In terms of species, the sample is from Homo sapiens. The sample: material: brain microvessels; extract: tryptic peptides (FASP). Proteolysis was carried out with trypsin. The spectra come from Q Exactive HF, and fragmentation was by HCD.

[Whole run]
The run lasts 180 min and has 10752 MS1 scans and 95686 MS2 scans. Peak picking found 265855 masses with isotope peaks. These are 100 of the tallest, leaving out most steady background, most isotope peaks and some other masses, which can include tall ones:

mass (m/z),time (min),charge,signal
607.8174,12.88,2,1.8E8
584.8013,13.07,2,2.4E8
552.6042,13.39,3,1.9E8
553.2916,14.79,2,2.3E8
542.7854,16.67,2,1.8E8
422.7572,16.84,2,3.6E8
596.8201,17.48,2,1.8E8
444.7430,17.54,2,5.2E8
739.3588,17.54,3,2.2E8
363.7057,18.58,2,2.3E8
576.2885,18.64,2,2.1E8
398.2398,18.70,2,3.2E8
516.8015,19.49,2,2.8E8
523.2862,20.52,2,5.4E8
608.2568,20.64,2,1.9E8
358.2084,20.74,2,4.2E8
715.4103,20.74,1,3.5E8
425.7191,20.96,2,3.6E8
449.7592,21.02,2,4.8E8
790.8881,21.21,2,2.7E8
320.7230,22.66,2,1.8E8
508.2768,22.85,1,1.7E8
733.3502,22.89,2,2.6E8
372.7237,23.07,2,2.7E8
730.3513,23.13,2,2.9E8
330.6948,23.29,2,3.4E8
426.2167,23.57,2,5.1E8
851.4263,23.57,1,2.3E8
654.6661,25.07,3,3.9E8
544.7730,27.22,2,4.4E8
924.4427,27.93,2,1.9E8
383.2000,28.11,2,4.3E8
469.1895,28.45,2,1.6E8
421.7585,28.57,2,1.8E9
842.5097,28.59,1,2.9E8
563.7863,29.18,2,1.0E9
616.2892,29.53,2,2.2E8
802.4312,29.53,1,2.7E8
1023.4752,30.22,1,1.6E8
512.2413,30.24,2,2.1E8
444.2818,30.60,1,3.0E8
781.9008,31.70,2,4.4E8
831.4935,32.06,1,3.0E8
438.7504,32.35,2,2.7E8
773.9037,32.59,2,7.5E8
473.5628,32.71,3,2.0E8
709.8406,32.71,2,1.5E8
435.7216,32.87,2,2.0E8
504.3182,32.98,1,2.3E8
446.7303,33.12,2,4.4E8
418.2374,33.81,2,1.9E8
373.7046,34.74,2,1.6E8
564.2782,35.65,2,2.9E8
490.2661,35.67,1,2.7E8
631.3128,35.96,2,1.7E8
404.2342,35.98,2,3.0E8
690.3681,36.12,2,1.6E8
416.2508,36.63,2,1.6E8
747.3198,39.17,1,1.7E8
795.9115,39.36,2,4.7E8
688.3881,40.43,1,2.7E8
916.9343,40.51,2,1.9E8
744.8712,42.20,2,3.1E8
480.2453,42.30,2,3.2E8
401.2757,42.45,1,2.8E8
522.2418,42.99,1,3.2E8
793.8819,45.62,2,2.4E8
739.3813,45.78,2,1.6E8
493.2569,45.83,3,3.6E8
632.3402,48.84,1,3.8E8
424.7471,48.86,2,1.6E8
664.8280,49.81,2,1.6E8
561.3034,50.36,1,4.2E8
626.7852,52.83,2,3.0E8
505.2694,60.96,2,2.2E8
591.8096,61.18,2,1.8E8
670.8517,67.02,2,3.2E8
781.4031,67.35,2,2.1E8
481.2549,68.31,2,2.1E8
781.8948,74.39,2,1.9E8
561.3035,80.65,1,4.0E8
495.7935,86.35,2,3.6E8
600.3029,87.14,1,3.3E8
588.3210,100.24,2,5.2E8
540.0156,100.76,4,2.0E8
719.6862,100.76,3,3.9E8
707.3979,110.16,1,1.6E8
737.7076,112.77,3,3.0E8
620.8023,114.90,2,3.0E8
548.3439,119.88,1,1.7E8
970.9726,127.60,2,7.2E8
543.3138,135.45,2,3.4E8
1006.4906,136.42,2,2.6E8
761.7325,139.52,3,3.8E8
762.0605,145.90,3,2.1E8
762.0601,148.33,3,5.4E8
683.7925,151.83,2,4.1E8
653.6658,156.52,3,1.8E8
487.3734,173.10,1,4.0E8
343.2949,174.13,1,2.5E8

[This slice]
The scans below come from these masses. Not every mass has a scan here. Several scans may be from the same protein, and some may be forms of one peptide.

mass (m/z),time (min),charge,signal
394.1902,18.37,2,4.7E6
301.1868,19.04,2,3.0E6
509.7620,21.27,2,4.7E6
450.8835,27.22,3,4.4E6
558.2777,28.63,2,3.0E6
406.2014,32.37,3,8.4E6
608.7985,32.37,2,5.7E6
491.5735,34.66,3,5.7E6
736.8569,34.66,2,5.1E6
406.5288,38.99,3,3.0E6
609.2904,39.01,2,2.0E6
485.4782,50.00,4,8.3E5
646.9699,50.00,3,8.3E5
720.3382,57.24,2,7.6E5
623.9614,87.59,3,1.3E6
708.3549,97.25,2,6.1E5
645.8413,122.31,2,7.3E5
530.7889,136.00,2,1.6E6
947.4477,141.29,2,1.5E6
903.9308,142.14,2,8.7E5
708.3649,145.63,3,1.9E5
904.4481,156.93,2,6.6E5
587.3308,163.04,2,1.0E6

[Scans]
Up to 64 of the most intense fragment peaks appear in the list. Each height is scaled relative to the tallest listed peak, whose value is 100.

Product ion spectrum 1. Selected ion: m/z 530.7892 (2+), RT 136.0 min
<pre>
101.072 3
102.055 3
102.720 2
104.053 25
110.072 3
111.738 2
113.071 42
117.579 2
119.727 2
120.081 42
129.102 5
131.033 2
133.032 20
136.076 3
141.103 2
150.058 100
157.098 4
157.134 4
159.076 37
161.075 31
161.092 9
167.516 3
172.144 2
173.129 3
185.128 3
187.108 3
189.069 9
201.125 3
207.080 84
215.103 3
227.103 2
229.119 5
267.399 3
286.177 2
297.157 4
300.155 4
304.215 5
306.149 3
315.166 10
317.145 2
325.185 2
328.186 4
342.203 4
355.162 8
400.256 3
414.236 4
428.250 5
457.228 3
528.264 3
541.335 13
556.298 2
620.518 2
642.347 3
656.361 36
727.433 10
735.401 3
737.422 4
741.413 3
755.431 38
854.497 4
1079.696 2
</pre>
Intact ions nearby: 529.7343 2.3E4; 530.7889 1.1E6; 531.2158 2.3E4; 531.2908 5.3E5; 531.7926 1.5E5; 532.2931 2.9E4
Candidate: KADILDVVGM
Est. probability: 99%
Alternatives: n/a
From: Laminin subunit alpha-2 (LAMA2, P24043)
Interpreted peaks:
  104.053 immonium M
  129.102 internal VG-CO
  150.058 y1
  157.098 internal VG
  172.144 a2
  187.108 internal DV-CO
  189.069 y2-H2O
  201.125 internal DI-CO
  207.080 y2
  215.103 internal DV
  229.119 internal DI
  297.157 b3-H2O
  300.155 internal ADI
  306.149 y3
  315.166 b3
  328.186 internal LDV
  342.203 internal DIL
  400.256 a4
  428.250 b4
  457.228 internal DILD
  541.335 b5
  656.361 b6
  727.433 a7
  737.422 b7-H2O
  755.431 b7
  854.497 b8

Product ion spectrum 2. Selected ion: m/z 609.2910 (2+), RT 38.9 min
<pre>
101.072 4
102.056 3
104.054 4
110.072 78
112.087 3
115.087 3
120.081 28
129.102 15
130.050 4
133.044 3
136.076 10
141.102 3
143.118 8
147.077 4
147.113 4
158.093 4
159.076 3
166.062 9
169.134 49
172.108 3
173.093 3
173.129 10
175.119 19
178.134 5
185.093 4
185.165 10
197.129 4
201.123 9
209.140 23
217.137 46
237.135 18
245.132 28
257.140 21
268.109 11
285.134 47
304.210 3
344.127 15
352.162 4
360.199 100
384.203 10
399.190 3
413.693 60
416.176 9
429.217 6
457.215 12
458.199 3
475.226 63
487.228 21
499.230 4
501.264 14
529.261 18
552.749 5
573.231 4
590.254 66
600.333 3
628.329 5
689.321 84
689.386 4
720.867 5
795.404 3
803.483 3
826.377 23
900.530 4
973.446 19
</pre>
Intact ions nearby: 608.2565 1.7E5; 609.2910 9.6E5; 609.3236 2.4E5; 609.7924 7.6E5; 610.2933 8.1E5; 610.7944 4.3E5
Candidate: LMFHVDN[+0.9840]GAGR
Est. probability: 98%
Alternatives: n/a
From: Laminin subunit alpha-2 (LAMA2, P24043)
Interpreted peaks:
  104.054 immonium M
  110.072 immonium H
  112.087 immonium R-NH3
  120.081 immonium F
  158.093 y1-NH3
  175.119 y1
  209.140 internal HV-CO
  217.137 a2
  237.135 internal HV
  245.132 b2
  257.140 internal FH-CO
  285.134 internal FH
  352.162 internal HVD
  360.199 y4
  384.203 internal FHV
  413.693 y8 2+
  416.176 internal MFH
  475.226 y5
  487.228 y9 2+
  499.230 internal FHVD
  501.264 a4
  529.261 b4
  552.749 y10 2+
  573.231 y6-NH3
  590.254 y6
  600.333 a5
  628.329 b5
  689.321 y7
  826.377 y8
  973.446 y9

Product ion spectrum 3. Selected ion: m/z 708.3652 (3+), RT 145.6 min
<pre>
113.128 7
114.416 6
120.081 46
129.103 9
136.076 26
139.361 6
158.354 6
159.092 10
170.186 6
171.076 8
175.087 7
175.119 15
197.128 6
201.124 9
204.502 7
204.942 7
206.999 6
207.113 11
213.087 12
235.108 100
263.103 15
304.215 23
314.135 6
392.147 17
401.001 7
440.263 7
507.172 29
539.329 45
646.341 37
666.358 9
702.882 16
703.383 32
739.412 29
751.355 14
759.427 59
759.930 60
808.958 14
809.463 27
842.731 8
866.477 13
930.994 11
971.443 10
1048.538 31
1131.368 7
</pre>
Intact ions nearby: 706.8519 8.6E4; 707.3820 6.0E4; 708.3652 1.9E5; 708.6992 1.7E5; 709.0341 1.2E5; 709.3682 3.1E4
Candidate: DFEDVLLSRPPDAEPGPLR
Est. probability: 99%
Alternatives: n/a
From: Dedicator of cytokinesis protein 6 (DOCK6, Q96HP0)
Interpreted peaks:
  120.081 immonium F
  175.119 y1
  201.124 internal LS
  213.087 internal PD
  235.108 a2
  263.103 b2
  392.147 b3
  507.172 b4
  539.329 y5
  646.341 y12 2+
  702.882 y13 2+
  739.412 y7
  759.427 y14 2+
  759.930 y14 2+ isotope
  808.958 y15 2+
  866.477 y16 2+
  930.994 y17 2+
  1048.538 y10

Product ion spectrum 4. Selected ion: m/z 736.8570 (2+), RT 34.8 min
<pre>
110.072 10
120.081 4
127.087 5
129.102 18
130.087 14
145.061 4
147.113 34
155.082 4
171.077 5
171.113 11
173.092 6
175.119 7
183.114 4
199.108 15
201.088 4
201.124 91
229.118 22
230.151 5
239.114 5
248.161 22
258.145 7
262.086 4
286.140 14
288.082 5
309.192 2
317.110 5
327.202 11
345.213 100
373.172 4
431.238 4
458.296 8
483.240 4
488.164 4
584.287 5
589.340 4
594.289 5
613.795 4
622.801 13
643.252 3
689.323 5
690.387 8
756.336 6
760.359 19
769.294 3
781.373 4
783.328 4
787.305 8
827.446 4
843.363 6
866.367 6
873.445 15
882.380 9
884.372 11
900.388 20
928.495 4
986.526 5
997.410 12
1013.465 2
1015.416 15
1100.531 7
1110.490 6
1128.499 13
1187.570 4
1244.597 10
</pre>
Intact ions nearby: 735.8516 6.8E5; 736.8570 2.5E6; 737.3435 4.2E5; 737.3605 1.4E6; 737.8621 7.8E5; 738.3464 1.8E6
Candidate: DLGSGDTHTMIPTK
Est. probability: 99%
Alternatives: n/a
From: Laminin subunit alpha-2 (LAMA2, P24043)
Interpreted peaks:
  110.072 immonium H
  129.102 y1-H2O
  130.087 y1-NH3
  145.061 internal GS
  147.113 y1
  171.113 internal LG
  199.108 internal PT
  201.124 a2
  229.118 b2
  230.151 y2-H2O
  239.114 internal TH
  248.161 y2
  258.145 a3
  286.140 b3
  317.110 internal GSGD
  327.202 y3-H2O
  345.213 y3
  373.172 b4
  458.296 y4
  483.240 internal HTMI
  589.340 y5
  594.289 y11 2+
  613.795 y12-H2O 2+
  622.801 y12 2+
  690.387 y6
  783.328 b8
  827.446 y7
  866.367 b9-H2O
  884.372 b9
  928.495 y8
  997.410 b10-H2O
  1015.416 b10
  1100.531 y10
  1110.490 b11-H2O
  1128.499 b11
  1187.570 y11
  1244.597 y12

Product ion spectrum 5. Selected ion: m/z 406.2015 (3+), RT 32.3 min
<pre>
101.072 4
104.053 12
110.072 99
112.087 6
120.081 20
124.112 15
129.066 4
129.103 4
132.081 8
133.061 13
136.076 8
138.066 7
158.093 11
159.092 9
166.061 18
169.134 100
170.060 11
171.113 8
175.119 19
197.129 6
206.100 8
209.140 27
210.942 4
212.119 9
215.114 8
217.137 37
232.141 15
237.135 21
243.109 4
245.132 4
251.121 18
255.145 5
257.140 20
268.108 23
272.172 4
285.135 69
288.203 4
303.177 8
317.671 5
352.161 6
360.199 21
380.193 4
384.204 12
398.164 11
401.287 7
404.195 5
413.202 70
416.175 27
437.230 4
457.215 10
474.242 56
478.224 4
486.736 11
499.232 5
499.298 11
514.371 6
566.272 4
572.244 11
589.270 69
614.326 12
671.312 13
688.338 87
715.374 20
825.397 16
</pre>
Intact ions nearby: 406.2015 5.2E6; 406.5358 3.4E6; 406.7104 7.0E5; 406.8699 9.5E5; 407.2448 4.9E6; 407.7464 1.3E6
Compared with scan 2, this peptide measures about 0.98 Da lighter. Recurring here: scan 2's b2, y1 and y4. Moved by the same mass, divided by the ion's charge: that scan's y5 to 474.242, y6 to 589.270, y7 to 688.338, y8 to 825.397, y8 2+ to 413.202.
Candidate: LMFHVDNGAGR
Est. probability: 99%
Alternatives: n/a
From: Laminin subunit alpha-2 (LAMA2, P24043)
Interpreted peaks:
  101.072 internal GA-CO
  104.053 immonium M
  110.072 immonium H
  112.087 immonium R-NH3
  120.081 immonium F
  129.066 internal GA
  158.093 y1-NH3
  175.119 y1
  209.140 internal HV-CO
  215.114 y2-NH3
  217.137 a2
  232.141 y2
  237.135 internal HV
  243.109 internal NGA
  245.132 b2
  257.140 internal FH-CO
  285.135 internal FH
  303.177 y3
  352.161 internal HVD
  360.199 y4
  384.204 internal FHV
  404.195 y8-H2O 2+
  413.202 y8 2+
  416.175 internal MFH
  457.215 y5-NH3
  474.242 y5
  478.224 y9-NH3 2+
  486.736 y9 2+
  499.232 internal FHVD
  572.244 y6-NH3
  589.270 y6
  671.312 y7-NH3
  688.338 y7
  825.397 y8

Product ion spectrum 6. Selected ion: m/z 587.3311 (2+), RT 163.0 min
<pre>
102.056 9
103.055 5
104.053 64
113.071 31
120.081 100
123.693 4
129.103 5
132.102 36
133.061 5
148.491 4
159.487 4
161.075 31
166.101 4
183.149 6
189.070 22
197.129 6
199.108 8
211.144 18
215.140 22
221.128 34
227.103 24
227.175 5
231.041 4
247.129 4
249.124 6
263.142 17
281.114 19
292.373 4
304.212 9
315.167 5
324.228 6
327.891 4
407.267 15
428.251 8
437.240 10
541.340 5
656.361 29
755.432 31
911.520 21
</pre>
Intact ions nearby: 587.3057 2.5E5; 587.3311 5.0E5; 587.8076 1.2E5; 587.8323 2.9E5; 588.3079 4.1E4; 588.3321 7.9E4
Relative to scan 1, this peptide measures about 113.08 Da heavier. The peaks in common include scan 1's b3, b4, b5, b6 and b7. Moved by the same mass: scan 1's y1 to 263.142 (y2 here).
Candidate: KADILDVVGML
Est. probability: 99%
Alternatives: n/a
From: Laminin subunit alpha-2 (LAMA2, P24043)
Interpreted peaks:
  104.053 immonium M
  132.102 y1
  263.142 y2
  315.167 b3
  428.251 b4
  541.340 b5
  656.361 b6
  755.432 b7
  911.520 b9

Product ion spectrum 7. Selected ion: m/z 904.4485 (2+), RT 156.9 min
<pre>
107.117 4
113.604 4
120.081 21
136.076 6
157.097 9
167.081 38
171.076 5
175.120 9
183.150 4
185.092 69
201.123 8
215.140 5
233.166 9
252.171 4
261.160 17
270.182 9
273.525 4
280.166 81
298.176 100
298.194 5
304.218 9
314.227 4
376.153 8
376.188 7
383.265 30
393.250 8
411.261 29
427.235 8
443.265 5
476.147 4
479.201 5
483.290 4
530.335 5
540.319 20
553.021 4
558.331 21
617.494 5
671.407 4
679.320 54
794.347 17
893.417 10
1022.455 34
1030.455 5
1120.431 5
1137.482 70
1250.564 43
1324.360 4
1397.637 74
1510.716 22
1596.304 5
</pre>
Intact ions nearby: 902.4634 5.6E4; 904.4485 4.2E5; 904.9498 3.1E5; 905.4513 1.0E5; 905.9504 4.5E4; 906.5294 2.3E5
Candidate: PSIIFIDEVDSLC[+57.0215]GSR
Est. probability: 99%
Alternatives: n/a
From: Vacuolar protein sorting-associated protein 4A (VPS4A, Q9UN37)
Interpreted peaks:
  120.081 immonium F
  157.097 a2
  167.081 b2-H2O
  175.120 y1
  185.092 b2
  201.123 internal SI
  233.166 internal IF-CO
  261.160 internal IF
  270.182 a3
  280.166 b3-H2O
  298.176 b3
  376.188 internal FID
  383.265 a4
  393.250 b4-H2O
  411.261 b4
  479.201 y4
  530.335 a5
  540.319 b5-H2O
  558.331 b5
  671.407 b6
  679.320 y6
  794.347 y7
  893.417 y8
  1022.455 y9
  1137.482 y10
  1250.564 y11
  1397.637 y12
  1510.716 y13

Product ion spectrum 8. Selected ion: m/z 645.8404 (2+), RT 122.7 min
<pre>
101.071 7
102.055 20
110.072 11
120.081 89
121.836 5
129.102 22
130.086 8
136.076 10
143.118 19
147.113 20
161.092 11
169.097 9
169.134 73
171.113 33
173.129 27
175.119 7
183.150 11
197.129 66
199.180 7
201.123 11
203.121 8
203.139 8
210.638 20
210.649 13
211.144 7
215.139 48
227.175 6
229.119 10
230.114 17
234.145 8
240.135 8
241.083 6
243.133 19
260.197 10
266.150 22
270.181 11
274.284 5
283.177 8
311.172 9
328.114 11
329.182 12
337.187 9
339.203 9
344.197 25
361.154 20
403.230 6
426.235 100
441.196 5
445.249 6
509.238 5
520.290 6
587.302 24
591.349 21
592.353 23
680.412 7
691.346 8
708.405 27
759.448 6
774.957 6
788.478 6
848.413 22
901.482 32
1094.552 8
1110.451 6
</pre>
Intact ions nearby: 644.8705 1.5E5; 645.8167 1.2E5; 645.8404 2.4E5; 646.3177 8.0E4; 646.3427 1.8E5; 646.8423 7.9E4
Candidate: PVFVGGFPDDLK
Est. probability: 99%
Alternatives: n/a
From: Laminin subunit alpha-2 (LAMA2, P24043)
Interpreted peaks:
  120.081 immonium F
  129.102 y1-H2O
  130.086 y1-NH3
  147.113 y1
  169.134 a2
  197.129 b2
  260.197 y2
  328.114 internal PDD
  344.197 b3
  441.196 internal PDDL
  587.302 y5
  848.413 y8
  1094.552 y10

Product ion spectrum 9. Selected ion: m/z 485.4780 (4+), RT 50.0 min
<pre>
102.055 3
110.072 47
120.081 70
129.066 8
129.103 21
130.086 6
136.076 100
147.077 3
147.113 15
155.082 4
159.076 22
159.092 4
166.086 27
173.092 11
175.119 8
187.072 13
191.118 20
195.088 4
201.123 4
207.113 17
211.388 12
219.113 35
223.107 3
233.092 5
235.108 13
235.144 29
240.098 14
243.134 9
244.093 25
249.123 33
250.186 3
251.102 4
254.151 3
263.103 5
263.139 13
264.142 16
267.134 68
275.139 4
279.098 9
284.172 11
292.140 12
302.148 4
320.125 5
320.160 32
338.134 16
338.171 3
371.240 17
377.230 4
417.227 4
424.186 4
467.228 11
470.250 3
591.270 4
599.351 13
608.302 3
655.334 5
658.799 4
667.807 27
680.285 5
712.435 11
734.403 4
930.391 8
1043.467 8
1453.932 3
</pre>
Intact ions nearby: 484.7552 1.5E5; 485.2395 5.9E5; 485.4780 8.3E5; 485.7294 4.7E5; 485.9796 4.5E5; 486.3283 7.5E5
Candidate: VYDAGVPGHLC[+57.0215]DGQWHK
Est. probability: 99%
Alternatives: n/a
From: Laminin subunit alpha-2 (LAMA2, P24043)
Interpreted peaks:
  110.072 immonium H
  129.103 y1-H2O
  130.086 y1-NH3
  136.076 immonium Y
  147.113 y1
  159.092 immonium W
  219.113 y5 3+
  235.144 a2
  244.093 internal DAG
  254.151 internal GVP
  263.139 b2
  284.172 y2
  292.140 internal PGH
  470.250 y3
  655.334 y5
  658.799 y11-H2O 2+
  667.807 y11 2+
  680.285 internal PGHLC[+57.0215]D
  930.391 y7
  1043.467 y8

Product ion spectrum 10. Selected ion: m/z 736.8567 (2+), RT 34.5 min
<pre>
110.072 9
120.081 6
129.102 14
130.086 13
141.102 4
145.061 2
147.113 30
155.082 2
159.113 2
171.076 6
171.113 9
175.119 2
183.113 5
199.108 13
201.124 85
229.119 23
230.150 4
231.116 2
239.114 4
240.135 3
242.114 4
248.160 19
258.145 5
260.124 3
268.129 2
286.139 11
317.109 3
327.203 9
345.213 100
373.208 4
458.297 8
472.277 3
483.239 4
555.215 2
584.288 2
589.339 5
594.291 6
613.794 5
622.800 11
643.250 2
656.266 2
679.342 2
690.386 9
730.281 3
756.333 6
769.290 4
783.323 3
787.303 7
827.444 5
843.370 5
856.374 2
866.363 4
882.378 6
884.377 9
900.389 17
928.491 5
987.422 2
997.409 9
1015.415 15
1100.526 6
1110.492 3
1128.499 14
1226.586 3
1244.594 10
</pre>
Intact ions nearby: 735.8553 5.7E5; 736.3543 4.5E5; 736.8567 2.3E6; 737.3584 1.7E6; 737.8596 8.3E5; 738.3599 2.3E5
Same precursor as scan 4 and at about the same time. The peaks in common include scan 4's y4, y5, y6, y7, y8, y11 2+, y12 and y12 2+.
Candidate: DLGSGDTHTMIPTK
Est. probability: 99%
Alternatives: n/a
From: Laminin subunit alpha-2 (LAMA2, P24043)
Interpreted peaks:
  110.072 immonium H
  129.102 y1-H2O
  130.086 y1-NH3
  145.061 internal GS
  147.113 y1
  171.113 internal LG
  199.108 internal PT
  201.124 a2
  229.119 b2
  230.150 y2-H2O
  239.114 internal TH
  248.160 y2
  258.145 a3
  268.129 b3-H2O
  286.139 b3
  317.109 internal GSGD
  327.203 y3-H2O
  345.213 y3
  458.297 y4
  483.239 internal HTMI
  589.339 y5
  594.291 y11 2+
  613.794 y12-H2O 2+
  622.800 y12 2+
  679.342 y13 2+
  690.386 y6
  783.323 b8
  827.444 y7
  856.374 a9
  866.363 b9-H2O
  884.377 b9
  928.491 y8
  987.422 a10
  997.409 b10-H2O
  1015.415 b10
  1110.492 b11-H2O
  1128.499 b11
  1226.586 y12-H2O
  1244.594 y12

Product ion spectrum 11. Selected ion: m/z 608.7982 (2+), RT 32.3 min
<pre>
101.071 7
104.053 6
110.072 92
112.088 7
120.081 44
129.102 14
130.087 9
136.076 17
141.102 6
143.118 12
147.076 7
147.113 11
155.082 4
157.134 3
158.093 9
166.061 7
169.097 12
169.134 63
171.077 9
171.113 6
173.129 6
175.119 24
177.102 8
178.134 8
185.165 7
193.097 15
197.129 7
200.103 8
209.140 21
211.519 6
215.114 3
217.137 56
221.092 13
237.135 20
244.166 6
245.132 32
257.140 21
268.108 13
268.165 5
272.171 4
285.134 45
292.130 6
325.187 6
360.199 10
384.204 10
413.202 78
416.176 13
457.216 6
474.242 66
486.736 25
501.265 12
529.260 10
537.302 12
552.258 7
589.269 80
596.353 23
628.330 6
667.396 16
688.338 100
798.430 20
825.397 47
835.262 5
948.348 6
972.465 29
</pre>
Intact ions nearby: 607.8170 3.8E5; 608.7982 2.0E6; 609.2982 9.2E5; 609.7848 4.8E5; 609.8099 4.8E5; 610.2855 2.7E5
The same neutral mass as scan 5, in a different charge state and at about the same time. The peaks in common include that scan's y1, y4, y5, y6, y7, y8, y8 2+ and y9 2+.
Candidate: LMFHVDNGAGR
Est. probability: 99%
Alternatives: n/a
From: Laminin subunit alpha-2 (LAMA2, P24043)
Interpreted peaks:
  104.053 immonium M
  110.072 immonium H
  112.088 immonium R-NH3
  120.081 immonium F
  158.093 y1-NH3
  175.119 y1
  209.140 internal HV-CO
  215.114 y2-NH3
  217.137 a2
  237.135 internal HV
  245.132 b2
  257.140 internal FH-CO
  285.134 internal FH
  360.199 y4
  384.204 internal FHV
  413.202 y8 2+
  416.176 internal MFH
  457.216 y5-NH3
  474.242 y5
  486.736 y9 2+
  501.265 a4
  529.260 b4
  552.258 y10 2+
  589.269 y6
  628.330 b5
  688.338 y7
  825.397 y8
  972.465 y9

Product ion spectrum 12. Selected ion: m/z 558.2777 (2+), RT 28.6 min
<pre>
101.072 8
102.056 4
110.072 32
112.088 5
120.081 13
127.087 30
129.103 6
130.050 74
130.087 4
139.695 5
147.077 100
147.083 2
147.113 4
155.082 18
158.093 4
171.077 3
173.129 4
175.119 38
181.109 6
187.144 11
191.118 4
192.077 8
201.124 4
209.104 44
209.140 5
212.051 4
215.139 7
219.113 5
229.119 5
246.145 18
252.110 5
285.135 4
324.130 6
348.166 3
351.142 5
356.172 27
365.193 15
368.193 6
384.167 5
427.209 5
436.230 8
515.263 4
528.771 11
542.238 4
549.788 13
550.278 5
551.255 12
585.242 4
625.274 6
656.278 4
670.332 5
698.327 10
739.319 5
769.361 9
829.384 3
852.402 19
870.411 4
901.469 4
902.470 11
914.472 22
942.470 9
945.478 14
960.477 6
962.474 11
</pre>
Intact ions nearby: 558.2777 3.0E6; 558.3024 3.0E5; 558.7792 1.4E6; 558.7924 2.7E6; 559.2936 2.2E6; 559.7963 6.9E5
Candidate: INHADFATVQ
Est. probability: 99%
Alternatives: n/a
From: Laminin subunit alpha-2 (LAMA2, P24043)
Interpreted peaks:
  101.072 immonium Q
  110.072 immonium H
  120.081 immonium F
  130.050 y1-NH3
  147.077 y1
  173.129 internal TV-CO
  181.109 internal HA-CO
  191.118 internal FA-CO
  201.124 internal TV
  209.104 internal HA
  219.113 internal FA
  229.119 y2-NH3
  246.145 y2
  252.110 internal NH
  324.130 internal HAD
  348.166 b3-NH3
  365.193 b3
  436.230 b4
  551.255 b5
  670.332 a6
  698.327 b6
  769.361 b7
  852.402 b8-H2O
  870.411 b8

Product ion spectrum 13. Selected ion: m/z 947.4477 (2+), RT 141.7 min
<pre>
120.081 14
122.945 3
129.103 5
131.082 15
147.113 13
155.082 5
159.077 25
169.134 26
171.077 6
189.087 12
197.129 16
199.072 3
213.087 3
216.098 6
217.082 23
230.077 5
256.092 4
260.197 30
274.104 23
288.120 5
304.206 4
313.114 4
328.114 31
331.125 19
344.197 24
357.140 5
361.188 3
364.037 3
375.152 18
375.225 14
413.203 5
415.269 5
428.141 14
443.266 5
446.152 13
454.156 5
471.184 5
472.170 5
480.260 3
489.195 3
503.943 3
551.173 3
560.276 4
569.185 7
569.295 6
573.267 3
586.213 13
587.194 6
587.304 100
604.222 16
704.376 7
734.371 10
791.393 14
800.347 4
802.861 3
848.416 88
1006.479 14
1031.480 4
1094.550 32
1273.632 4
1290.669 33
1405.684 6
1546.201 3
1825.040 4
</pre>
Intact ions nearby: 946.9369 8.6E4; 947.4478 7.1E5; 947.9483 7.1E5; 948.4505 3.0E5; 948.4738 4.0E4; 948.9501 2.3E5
Compared with scan 8, the neutral mass is about 603.21 Da heavier. Shared peaks include that scan's y1, y2, y5, y8 and y10. Shifted by that mass: scan 8's b2 to 800.347 (b8 here).
Candidate: SADTNDPVFVGGFPDDLK
Est. probability: 99%
Alternatives: n/a
From: Laminin subunit alpha-2 (LAMA2, P24043)
Interpreted peaks:
  120.081 immonium F
  129.103 y1-H2O
  131.082 a2
  147.113 y1
  159.077 b2
  169.134 internal PV-CO
  189.087 internal DT-CO
  197.129 internal PV
  199.072 internal DT-H2O
  213.087 internal DP
  216.098 internal TN
  217.082 internal DT
  230.077 internal ND
  256.092 b3-H2O
  260.197 y2
  274.104 b3
  288.120 internal ADT
  313.114 internal DTN-H2O
  328.114 internal PDD
  331.125 internal DTN
  344.197 internal PVF
  357.140 b4-H2O
  361.188 internal FVGG
  375.152 b4
  375.225 y3
  443.266 internal PVFV
  446.152 internal DTND
  471.184 b5-H2O
  472.170 b5-NH3
  489.195 b5
  569.295 y5-H2O
  586.213 b6-H2O
  587.194 b6-NH3
  587.304 y5
  604.222 b6
  734.371 y6
  791.393 y7
  800.347 b8
  848.416 y8
  1094.550 y10
  1290.669 y12

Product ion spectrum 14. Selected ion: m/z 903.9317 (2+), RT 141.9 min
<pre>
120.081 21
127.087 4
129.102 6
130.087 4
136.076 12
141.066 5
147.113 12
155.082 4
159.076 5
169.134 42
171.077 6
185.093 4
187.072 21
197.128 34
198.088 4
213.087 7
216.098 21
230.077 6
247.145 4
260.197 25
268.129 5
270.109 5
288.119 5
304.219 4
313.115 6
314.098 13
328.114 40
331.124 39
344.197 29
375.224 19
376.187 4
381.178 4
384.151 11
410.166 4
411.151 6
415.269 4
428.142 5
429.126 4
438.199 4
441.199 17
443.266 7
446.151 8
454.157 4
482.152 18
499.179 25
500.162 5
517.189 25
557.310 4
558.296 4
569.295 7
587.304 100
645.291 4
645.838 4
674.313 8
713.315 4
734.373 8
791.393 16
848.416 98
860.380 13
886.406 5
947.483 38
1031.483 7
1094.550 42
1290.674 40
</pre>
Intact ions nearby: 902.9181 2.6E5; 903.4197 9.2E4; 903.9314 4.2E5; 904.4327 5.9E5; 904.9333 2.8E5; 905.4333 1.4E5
Compared with scan 13, this peptide measures about 87.03 Da lighter. Shared peaks include that scan's y2, y3, y5, y6, y7, y8, y10 and y12. Shifted by that mass: scan 13's b3 to 187.072 (b2 here), b4 to 288.119 (b3 here), b6 to 517.189 (b5 here), b8 to 713.315 (b7 here).
Candidate: ADTNDPVFVGGFPDDLK
Est. probability: 99%
Alternatives: n/a
From: Laminin subunit alpha-2 (LAMA2, P24043)
Interpreted peaks:
  120.081 immonium F
  129.102 y1-H2O
  130.087 y1-NH3
  147.113 y1
  159.076 a2
  169.134 internal PV-CO
  185.093 internal DP-CO
  187.072 b2
  197.128 internal PV
  198.088 internal TN-H2O
  213.087 internal DP
  216.098 internal TN
  230.077 internal ND
  247.145 internal VF
  260.197 y2
  270.109 b3-H2O
  288.119 b3
  313.115 internal DTN-H2O
  328.114 internal PDD
  331.124 internal DTN
  344.197 internal PVF
  375.224 y3
  384.151 b4-H2O
  441.199 internal PDDL
  443.266 internal PVFV
  446.151 internal DTND
  499.179 b5-H2O
  500.162 b5-NH3
  517.189 b5
  557.310 internal PVFVGG
  569.295 y5-H2O
  587.304 y5
  645.838 y12 2+
  713.315 b7
  734.373 y6
  791.393 y7
  848.416 y8
  860.380 b8
  947.483 y9
  1094.550 y10
  1290.674 y12

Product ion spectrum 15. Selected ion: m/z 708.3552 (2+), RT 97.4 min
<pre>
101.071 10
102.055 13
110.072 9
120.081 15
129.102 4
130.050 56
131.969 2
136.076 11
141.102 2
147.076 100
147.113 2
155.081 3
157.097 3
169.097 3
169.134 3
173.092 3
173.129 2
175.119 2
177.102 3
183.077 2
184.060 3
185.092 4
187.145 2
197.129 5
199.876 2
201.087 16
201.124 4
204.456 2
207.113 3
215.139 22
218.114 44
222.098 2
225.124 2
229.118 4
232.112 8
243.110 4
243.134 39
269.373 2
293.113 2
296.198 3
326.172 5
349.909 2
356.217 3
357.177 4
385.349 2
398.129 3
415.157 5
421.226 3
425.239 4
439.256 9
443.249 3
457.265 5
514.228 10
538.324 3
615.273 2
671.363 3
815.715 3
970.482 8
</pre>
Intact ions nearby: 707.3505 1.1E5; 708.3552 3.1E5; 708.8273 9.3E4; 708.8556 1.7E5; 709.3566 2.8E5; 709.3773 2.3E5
Candidate: IELTVDGNQVEAQ
Est. probability: 99%
Alternatives: n/a
From: Laminin subunit alpha-2 (LAMA2, P24043)
Interpreted peaks:
  101.071 immonium Q
  102.055 immonium E
  130.050 y1-NH3
  147.076 y1
  173.129 internal TV-CO
  201.087 y2-NH3
  201.124 internal TV
  215.139 a2
  218.114 y2
  225.124 b2-H2O
  229.118 internal VE
  243.110 internal NQ
  243.134 b2
  356.217 b3
  357.177 internal QVE
  415.157 internal DGNQ
  439.256 b4-H2O
  443.249 internal ELTV
  457.265 b4
  538.324 b5-H2O
  671.363 b6
  970.482 b9

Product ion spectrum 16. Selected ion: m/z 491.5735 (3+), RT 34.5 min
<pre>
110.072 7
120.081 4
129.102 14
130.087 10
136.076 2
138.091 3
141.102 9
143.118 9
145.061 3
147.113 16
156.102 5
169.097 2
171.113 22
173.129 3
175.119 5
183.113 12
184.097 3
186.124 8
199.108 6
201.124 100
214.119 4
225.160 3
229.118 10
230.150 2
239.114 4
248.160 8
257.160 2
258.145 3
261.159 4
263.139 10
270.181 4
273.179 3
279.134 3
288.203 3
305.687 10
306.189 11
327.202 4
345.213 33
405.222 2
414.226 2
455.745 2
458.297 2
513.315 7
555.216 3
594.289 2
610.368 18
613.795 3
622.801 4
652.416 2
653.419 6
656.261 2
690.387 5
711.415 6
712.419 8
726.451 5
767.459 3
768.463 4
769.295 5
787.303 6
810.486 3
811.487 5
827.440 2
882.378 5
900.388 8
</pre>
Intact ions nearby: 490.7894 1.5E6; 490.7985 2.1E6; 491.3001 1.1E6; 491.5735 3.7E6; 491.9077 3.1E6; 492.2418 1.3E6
Same neutral mass as scan 10, at another charge and at about the same time. Shared peaks include that scan's y1, y2, y3, y4, y6, y7, y11 2+ and y12 2+.
Candidate: DLGSGDTHTMIPTK
Est. probability: 99%
Alternatives: n/a
From: Laminin subunit alpha-2 (LAMA2, P24043)
Interpreted peaks:
  110.072 immonium H
  129.102 y1-H2O
  130.087 y1-NH3
  143.118 internal LG-CO
  145.061 internal GS
  147.113 y1
  171.113 internal LG
  199.108 internal PT
  201.124 a2
  229.118 b2
  230.150 y2-H2O
  239.114 internal TH
  248.160 y2
  258.145 a3
  327.202 y3-H2O
  345.213 y3
  405.222 y7-H2O 2+
  414.226 y7 2+
  455.745 y8-H2O 2+
  458.297 y4
  594.289 y11 2+
  613.795 y12-H2O 2+
  622.801 y12 2+
  690.387 y6
  827.440 y7

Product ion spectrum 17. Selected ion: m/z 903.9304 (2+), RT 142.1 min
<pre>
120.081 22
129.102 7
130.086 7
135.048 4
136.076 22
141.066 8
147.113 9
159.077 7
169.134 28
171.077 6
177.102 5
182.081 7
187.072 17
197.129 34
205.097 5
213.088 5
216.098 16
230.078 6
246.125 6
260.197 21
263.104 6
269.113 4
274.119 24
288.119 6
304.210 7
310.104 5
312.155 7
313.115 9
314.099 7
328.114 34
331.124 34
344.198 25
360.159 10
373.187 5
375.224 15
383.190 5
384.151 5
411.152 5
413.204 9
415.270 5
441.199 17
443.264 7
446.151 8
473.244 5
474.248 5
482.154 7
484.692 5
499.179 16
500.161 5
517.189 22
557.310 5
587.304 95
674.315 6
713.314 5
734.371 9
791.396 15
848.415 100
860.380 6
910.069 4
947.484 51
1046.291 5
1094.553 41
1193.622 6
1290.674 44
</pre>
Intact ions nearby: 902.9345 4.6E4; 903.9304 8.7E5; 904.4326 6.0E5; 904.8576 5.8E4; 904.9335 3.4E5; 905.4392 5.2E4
The same precursor as scan 14 and at about the same time. Shared peaks include scan 14's y3, y5, y6, y7, y8, y9, y10 and y12.
Candidate: ADTNDPVFVGGFPDDLK
Est. probability: 99%
Alternatives: n/a
From: Laminin subunit alpha-2 (LAMA2, P24043)
Interpreted peaks:
  120.081 immonium F
  129.102 y1-H2O
  130.086 y1-NH3
  147.113 y1
  159.077 a2
  169.134 internal PV-CO
  177.102 internal GF-CO
  187.072 b2
  197.129 internal PV
  205.097 internal GF
  213.088 internal DP
  216.098 internal TN
  230.078 internal ND
  260.197 y2
  288.119 b3
  312.155 internal DPV
  313.115 internal DTN-H2O
  328.114 internal PDD
  331.124 internal DTN
  344.198 internal PVF
  375.224 y3
  384.151 b4-H2O
  441.199 internal PDDL
  443.264 internal PVFV
  446.151 internal DTND
  474.248 y9 2+
  499.179 b5-H2O
  500.161 b5-NH3
  517.189 b5
  557.310 internal PVFVGG
  587.304 y5
  713.314 b7
  734.371 y6
  791.396 y7
  848.415 y8
  860.380 b8
  947.484 y9
  1094.553 y10
  1193.622 y11
  1290.674 y12

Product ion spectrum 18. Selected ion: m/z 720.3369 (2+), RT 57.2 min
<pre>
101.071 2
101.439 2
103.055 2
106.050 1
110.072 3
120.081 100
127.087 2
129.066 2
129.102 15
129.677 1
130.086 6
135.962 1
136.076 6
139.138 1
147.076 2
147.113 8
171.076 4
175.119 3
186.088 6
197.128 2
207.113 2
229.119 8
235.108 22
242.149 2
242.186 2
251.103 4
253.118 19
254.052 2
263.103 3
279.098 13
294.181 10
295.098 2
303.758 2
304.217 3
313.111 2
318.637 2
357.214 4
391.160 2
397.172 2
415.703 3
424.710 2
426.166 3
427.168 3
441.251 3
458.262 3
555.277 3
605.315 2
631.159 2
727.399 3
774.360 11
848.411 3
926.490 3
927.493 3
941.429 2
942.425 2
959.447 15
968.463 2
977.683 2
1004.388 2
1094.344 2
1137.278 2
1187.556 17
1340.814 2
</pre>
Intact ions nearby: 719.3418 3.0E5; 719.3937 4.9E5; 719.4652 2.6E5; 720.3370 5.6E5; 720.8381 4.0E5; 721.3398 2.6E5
Candidate: KLDTNSDGQLDFS
Est. probability: 99%
Alternatives: n/a
From: Protein S100-A11 (S100A11, P31949)
Interpreted peaks:
  101.071 immonium Q
  106.050 y1
  120.081 immonium F
  186.088 internal GQ
  229.119 internal LD
  235.108 y2-H2O
  242.149 internal QL
  242.186 b2
  253.118 y2
  263.103 internal DF
  357.214 b3
  458.262 b4
  555.277 b5-NH3
  774.360 b7
  941.429 b9-H2O
  942.425 b9-NH3
  959.447 b9
  1187.556 b11

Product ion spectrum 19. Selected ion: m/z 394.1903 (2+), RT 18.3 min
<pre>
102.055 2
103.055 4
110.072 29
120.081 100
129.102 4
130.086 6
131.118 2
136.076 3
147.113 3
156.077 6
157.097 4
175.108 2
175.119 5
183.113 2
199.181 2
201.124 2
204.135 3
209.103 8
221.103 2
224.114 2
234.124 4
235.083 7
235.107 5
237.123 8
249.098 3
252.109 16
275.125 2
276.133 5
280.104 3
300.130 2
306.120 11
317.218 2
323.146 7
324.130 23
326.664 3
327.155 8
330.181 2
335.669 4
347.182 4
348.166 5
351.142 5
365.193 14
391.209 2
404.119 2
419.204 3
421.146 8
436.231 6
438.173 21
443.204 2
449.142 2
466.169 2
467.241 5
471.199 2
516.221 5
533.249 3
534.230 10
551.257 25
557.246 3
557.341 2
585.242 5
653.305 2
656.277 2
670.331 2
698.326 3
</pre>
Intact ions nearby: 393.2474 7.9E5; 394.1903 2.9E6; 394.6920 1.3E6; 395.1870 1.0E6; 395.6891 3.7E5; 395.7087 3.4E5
Against scan 12, the neutral mass is about 328.17 Da lighter. Recurring here: scan 12's b3, b4, b5 and b6.
Candidate: INHADFA
Est. probability: 85%
Alternatives: n/a
From: Laminin subunit alpha-2 (LAMA2, P24043)
Interpreted peaks:
  110.072 immonium H
  120.081 immonium F
  209.103 internal HA
  224.114 internal NH-CO
  237.123 y2
  252.109 internal NH
  276.133 b5 2+
  323.146 internal NHA
  324.130 internal HAD
  347.182 b3-H2O
  348.166 b3-NH3
  365.193 b3
  419.204 b4-NH3
  436.231 b4
  438.173 internal NHAD
  471.199 internal HADF
  533.249 b5-H2O
  534.230 b5-NH3
  551.257 b5
  656.277 y6-H2O
  670.331 a6
  698.326 b6

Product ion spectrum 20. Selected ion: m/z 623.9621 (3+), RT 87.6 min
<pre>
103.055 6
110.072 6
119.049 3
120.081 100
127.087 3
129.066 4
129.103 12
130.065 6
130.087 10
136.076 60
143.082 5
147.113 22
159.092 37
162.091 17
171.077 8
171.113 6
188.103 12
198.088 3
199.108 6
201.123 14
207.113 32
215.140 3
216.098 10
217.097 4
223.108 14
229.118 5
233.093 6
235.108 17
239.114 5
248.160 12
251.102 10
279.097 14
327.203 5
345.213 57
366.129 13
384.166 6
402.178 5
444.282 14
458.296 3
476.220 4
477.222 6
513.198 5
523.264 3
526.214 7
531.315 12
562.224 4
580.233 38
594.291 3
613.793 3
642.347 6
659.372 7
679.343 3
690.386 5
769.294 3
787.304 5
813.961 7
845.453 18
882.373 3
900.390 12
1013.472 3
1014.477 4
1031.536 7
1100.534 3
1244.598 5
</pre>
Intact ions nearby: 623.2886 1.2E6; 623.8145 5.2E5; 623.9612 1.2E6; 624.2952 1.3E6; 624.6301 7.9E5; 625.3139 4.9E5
Compared with scan 4, the neutral mass is about 397.17 Da heavier. Recurring here: that scan's y1, y2, y3, y4, y6, y10, y11 2+ and y12.
Candidate: FSYDLGSGDTHTMIPTK
Est. probability: 99%
Alternatives: n/a
From: Laminin subunit alpha-2 (LAMA2, P24043)
Interpreted peaks:
  110.072 immonium H
  120.081 immonium F
  129.103 y1-H2O
  130.087 y1-NH3
  136.076 immonium Y
  147.113 y1
  171.113 internal LG
  199.108 internal PT
  201.123 internal DL-CO
  207.113 a2
  217.097 b2-H2O
  223.108 internal SY-CO
  229.118 internal DL
  233.093 internal SY-H2O
  235.108 b2
  239.114 internal TH
  248.160 y2
  251.102 internal SY
  279.097 internal YD
  327.203 y3-H2O
  345.213 y3
  366.129 internal SYD
  458.296 y4
  513.198 b4
  594.291 y11 2+
  613.793 y12-H2O 2+
  679.343 y13 2+
  690.386 y6
  1100.534 y10
  1244.598 y12

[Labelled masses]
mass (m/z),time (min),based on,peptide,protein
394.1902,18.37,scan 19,INHADFA,LAMA2
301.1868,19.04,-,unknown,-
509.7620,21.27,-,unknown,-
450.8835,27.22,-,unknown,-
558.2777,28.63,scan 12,INHADFATVQ,LAMA2
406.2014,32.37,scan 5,LMFHVDNGAGR,LAMA2
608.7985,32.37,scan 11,LMFHVDNGAGR,LAMA2
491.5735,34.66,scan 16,DLGSGDTHTMIPTK,LAMA2
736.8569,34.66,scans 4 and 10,DLGSGDTHTMIPTK,LAMA2
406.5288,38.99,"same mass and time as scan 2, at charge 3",LMFHVDN[+0.9840]GAGR,LAMA2
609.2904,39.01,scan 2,LMFHVDN[+0.9840]GAGR,LAMA2
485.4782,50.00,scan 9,VYDAGVPGHLC[+57.0215]DGQWHK,LAMA2
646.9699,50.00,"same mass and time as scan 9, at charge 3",VYDAGVPGHLC[+57.0215]DGQWHK,LAMA2
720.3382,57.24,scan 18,KLDTNSDGQLDFS,S100A11
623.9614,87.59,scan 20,FSYDLGSGDTHTMIPTK,LAMA2
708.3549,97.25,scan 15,IELTVDGNQVEAQ,LAMA2
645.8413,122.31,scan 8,PVFVGGFPDDLK,LAMA2
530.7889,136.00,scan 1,KADILDVVGM,LAMA2
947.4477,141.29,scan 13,SADTNDPVFVGGFPDDLK,LAMA2
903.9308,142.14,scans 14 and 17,ADTNDPVFVGGFPDDLK,LAMA2
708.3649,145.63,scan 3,DFEDVLLSRPPDAEPGPLR,DOCK6
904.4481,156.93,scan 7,PSIIFIDEVDSLC[+57.0215]GSR,VPS4A
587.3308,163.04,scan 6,KADILDVVGML,LAMA2

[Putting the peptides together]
- Scans 1, 2, 4, 5, 6, 8, 9, 10, 11, 12, 13, 14, 15, 16, 17, 19 and 20: 12 peptides of Laminin subunit alpha-2 (LAMA2, P24043). These scans cover residues 2808-2817, 2825-2841, 2875-2885, 2997-3007, 3011-3027, 3037-3049 and 3057-3074 of its 3122 residues.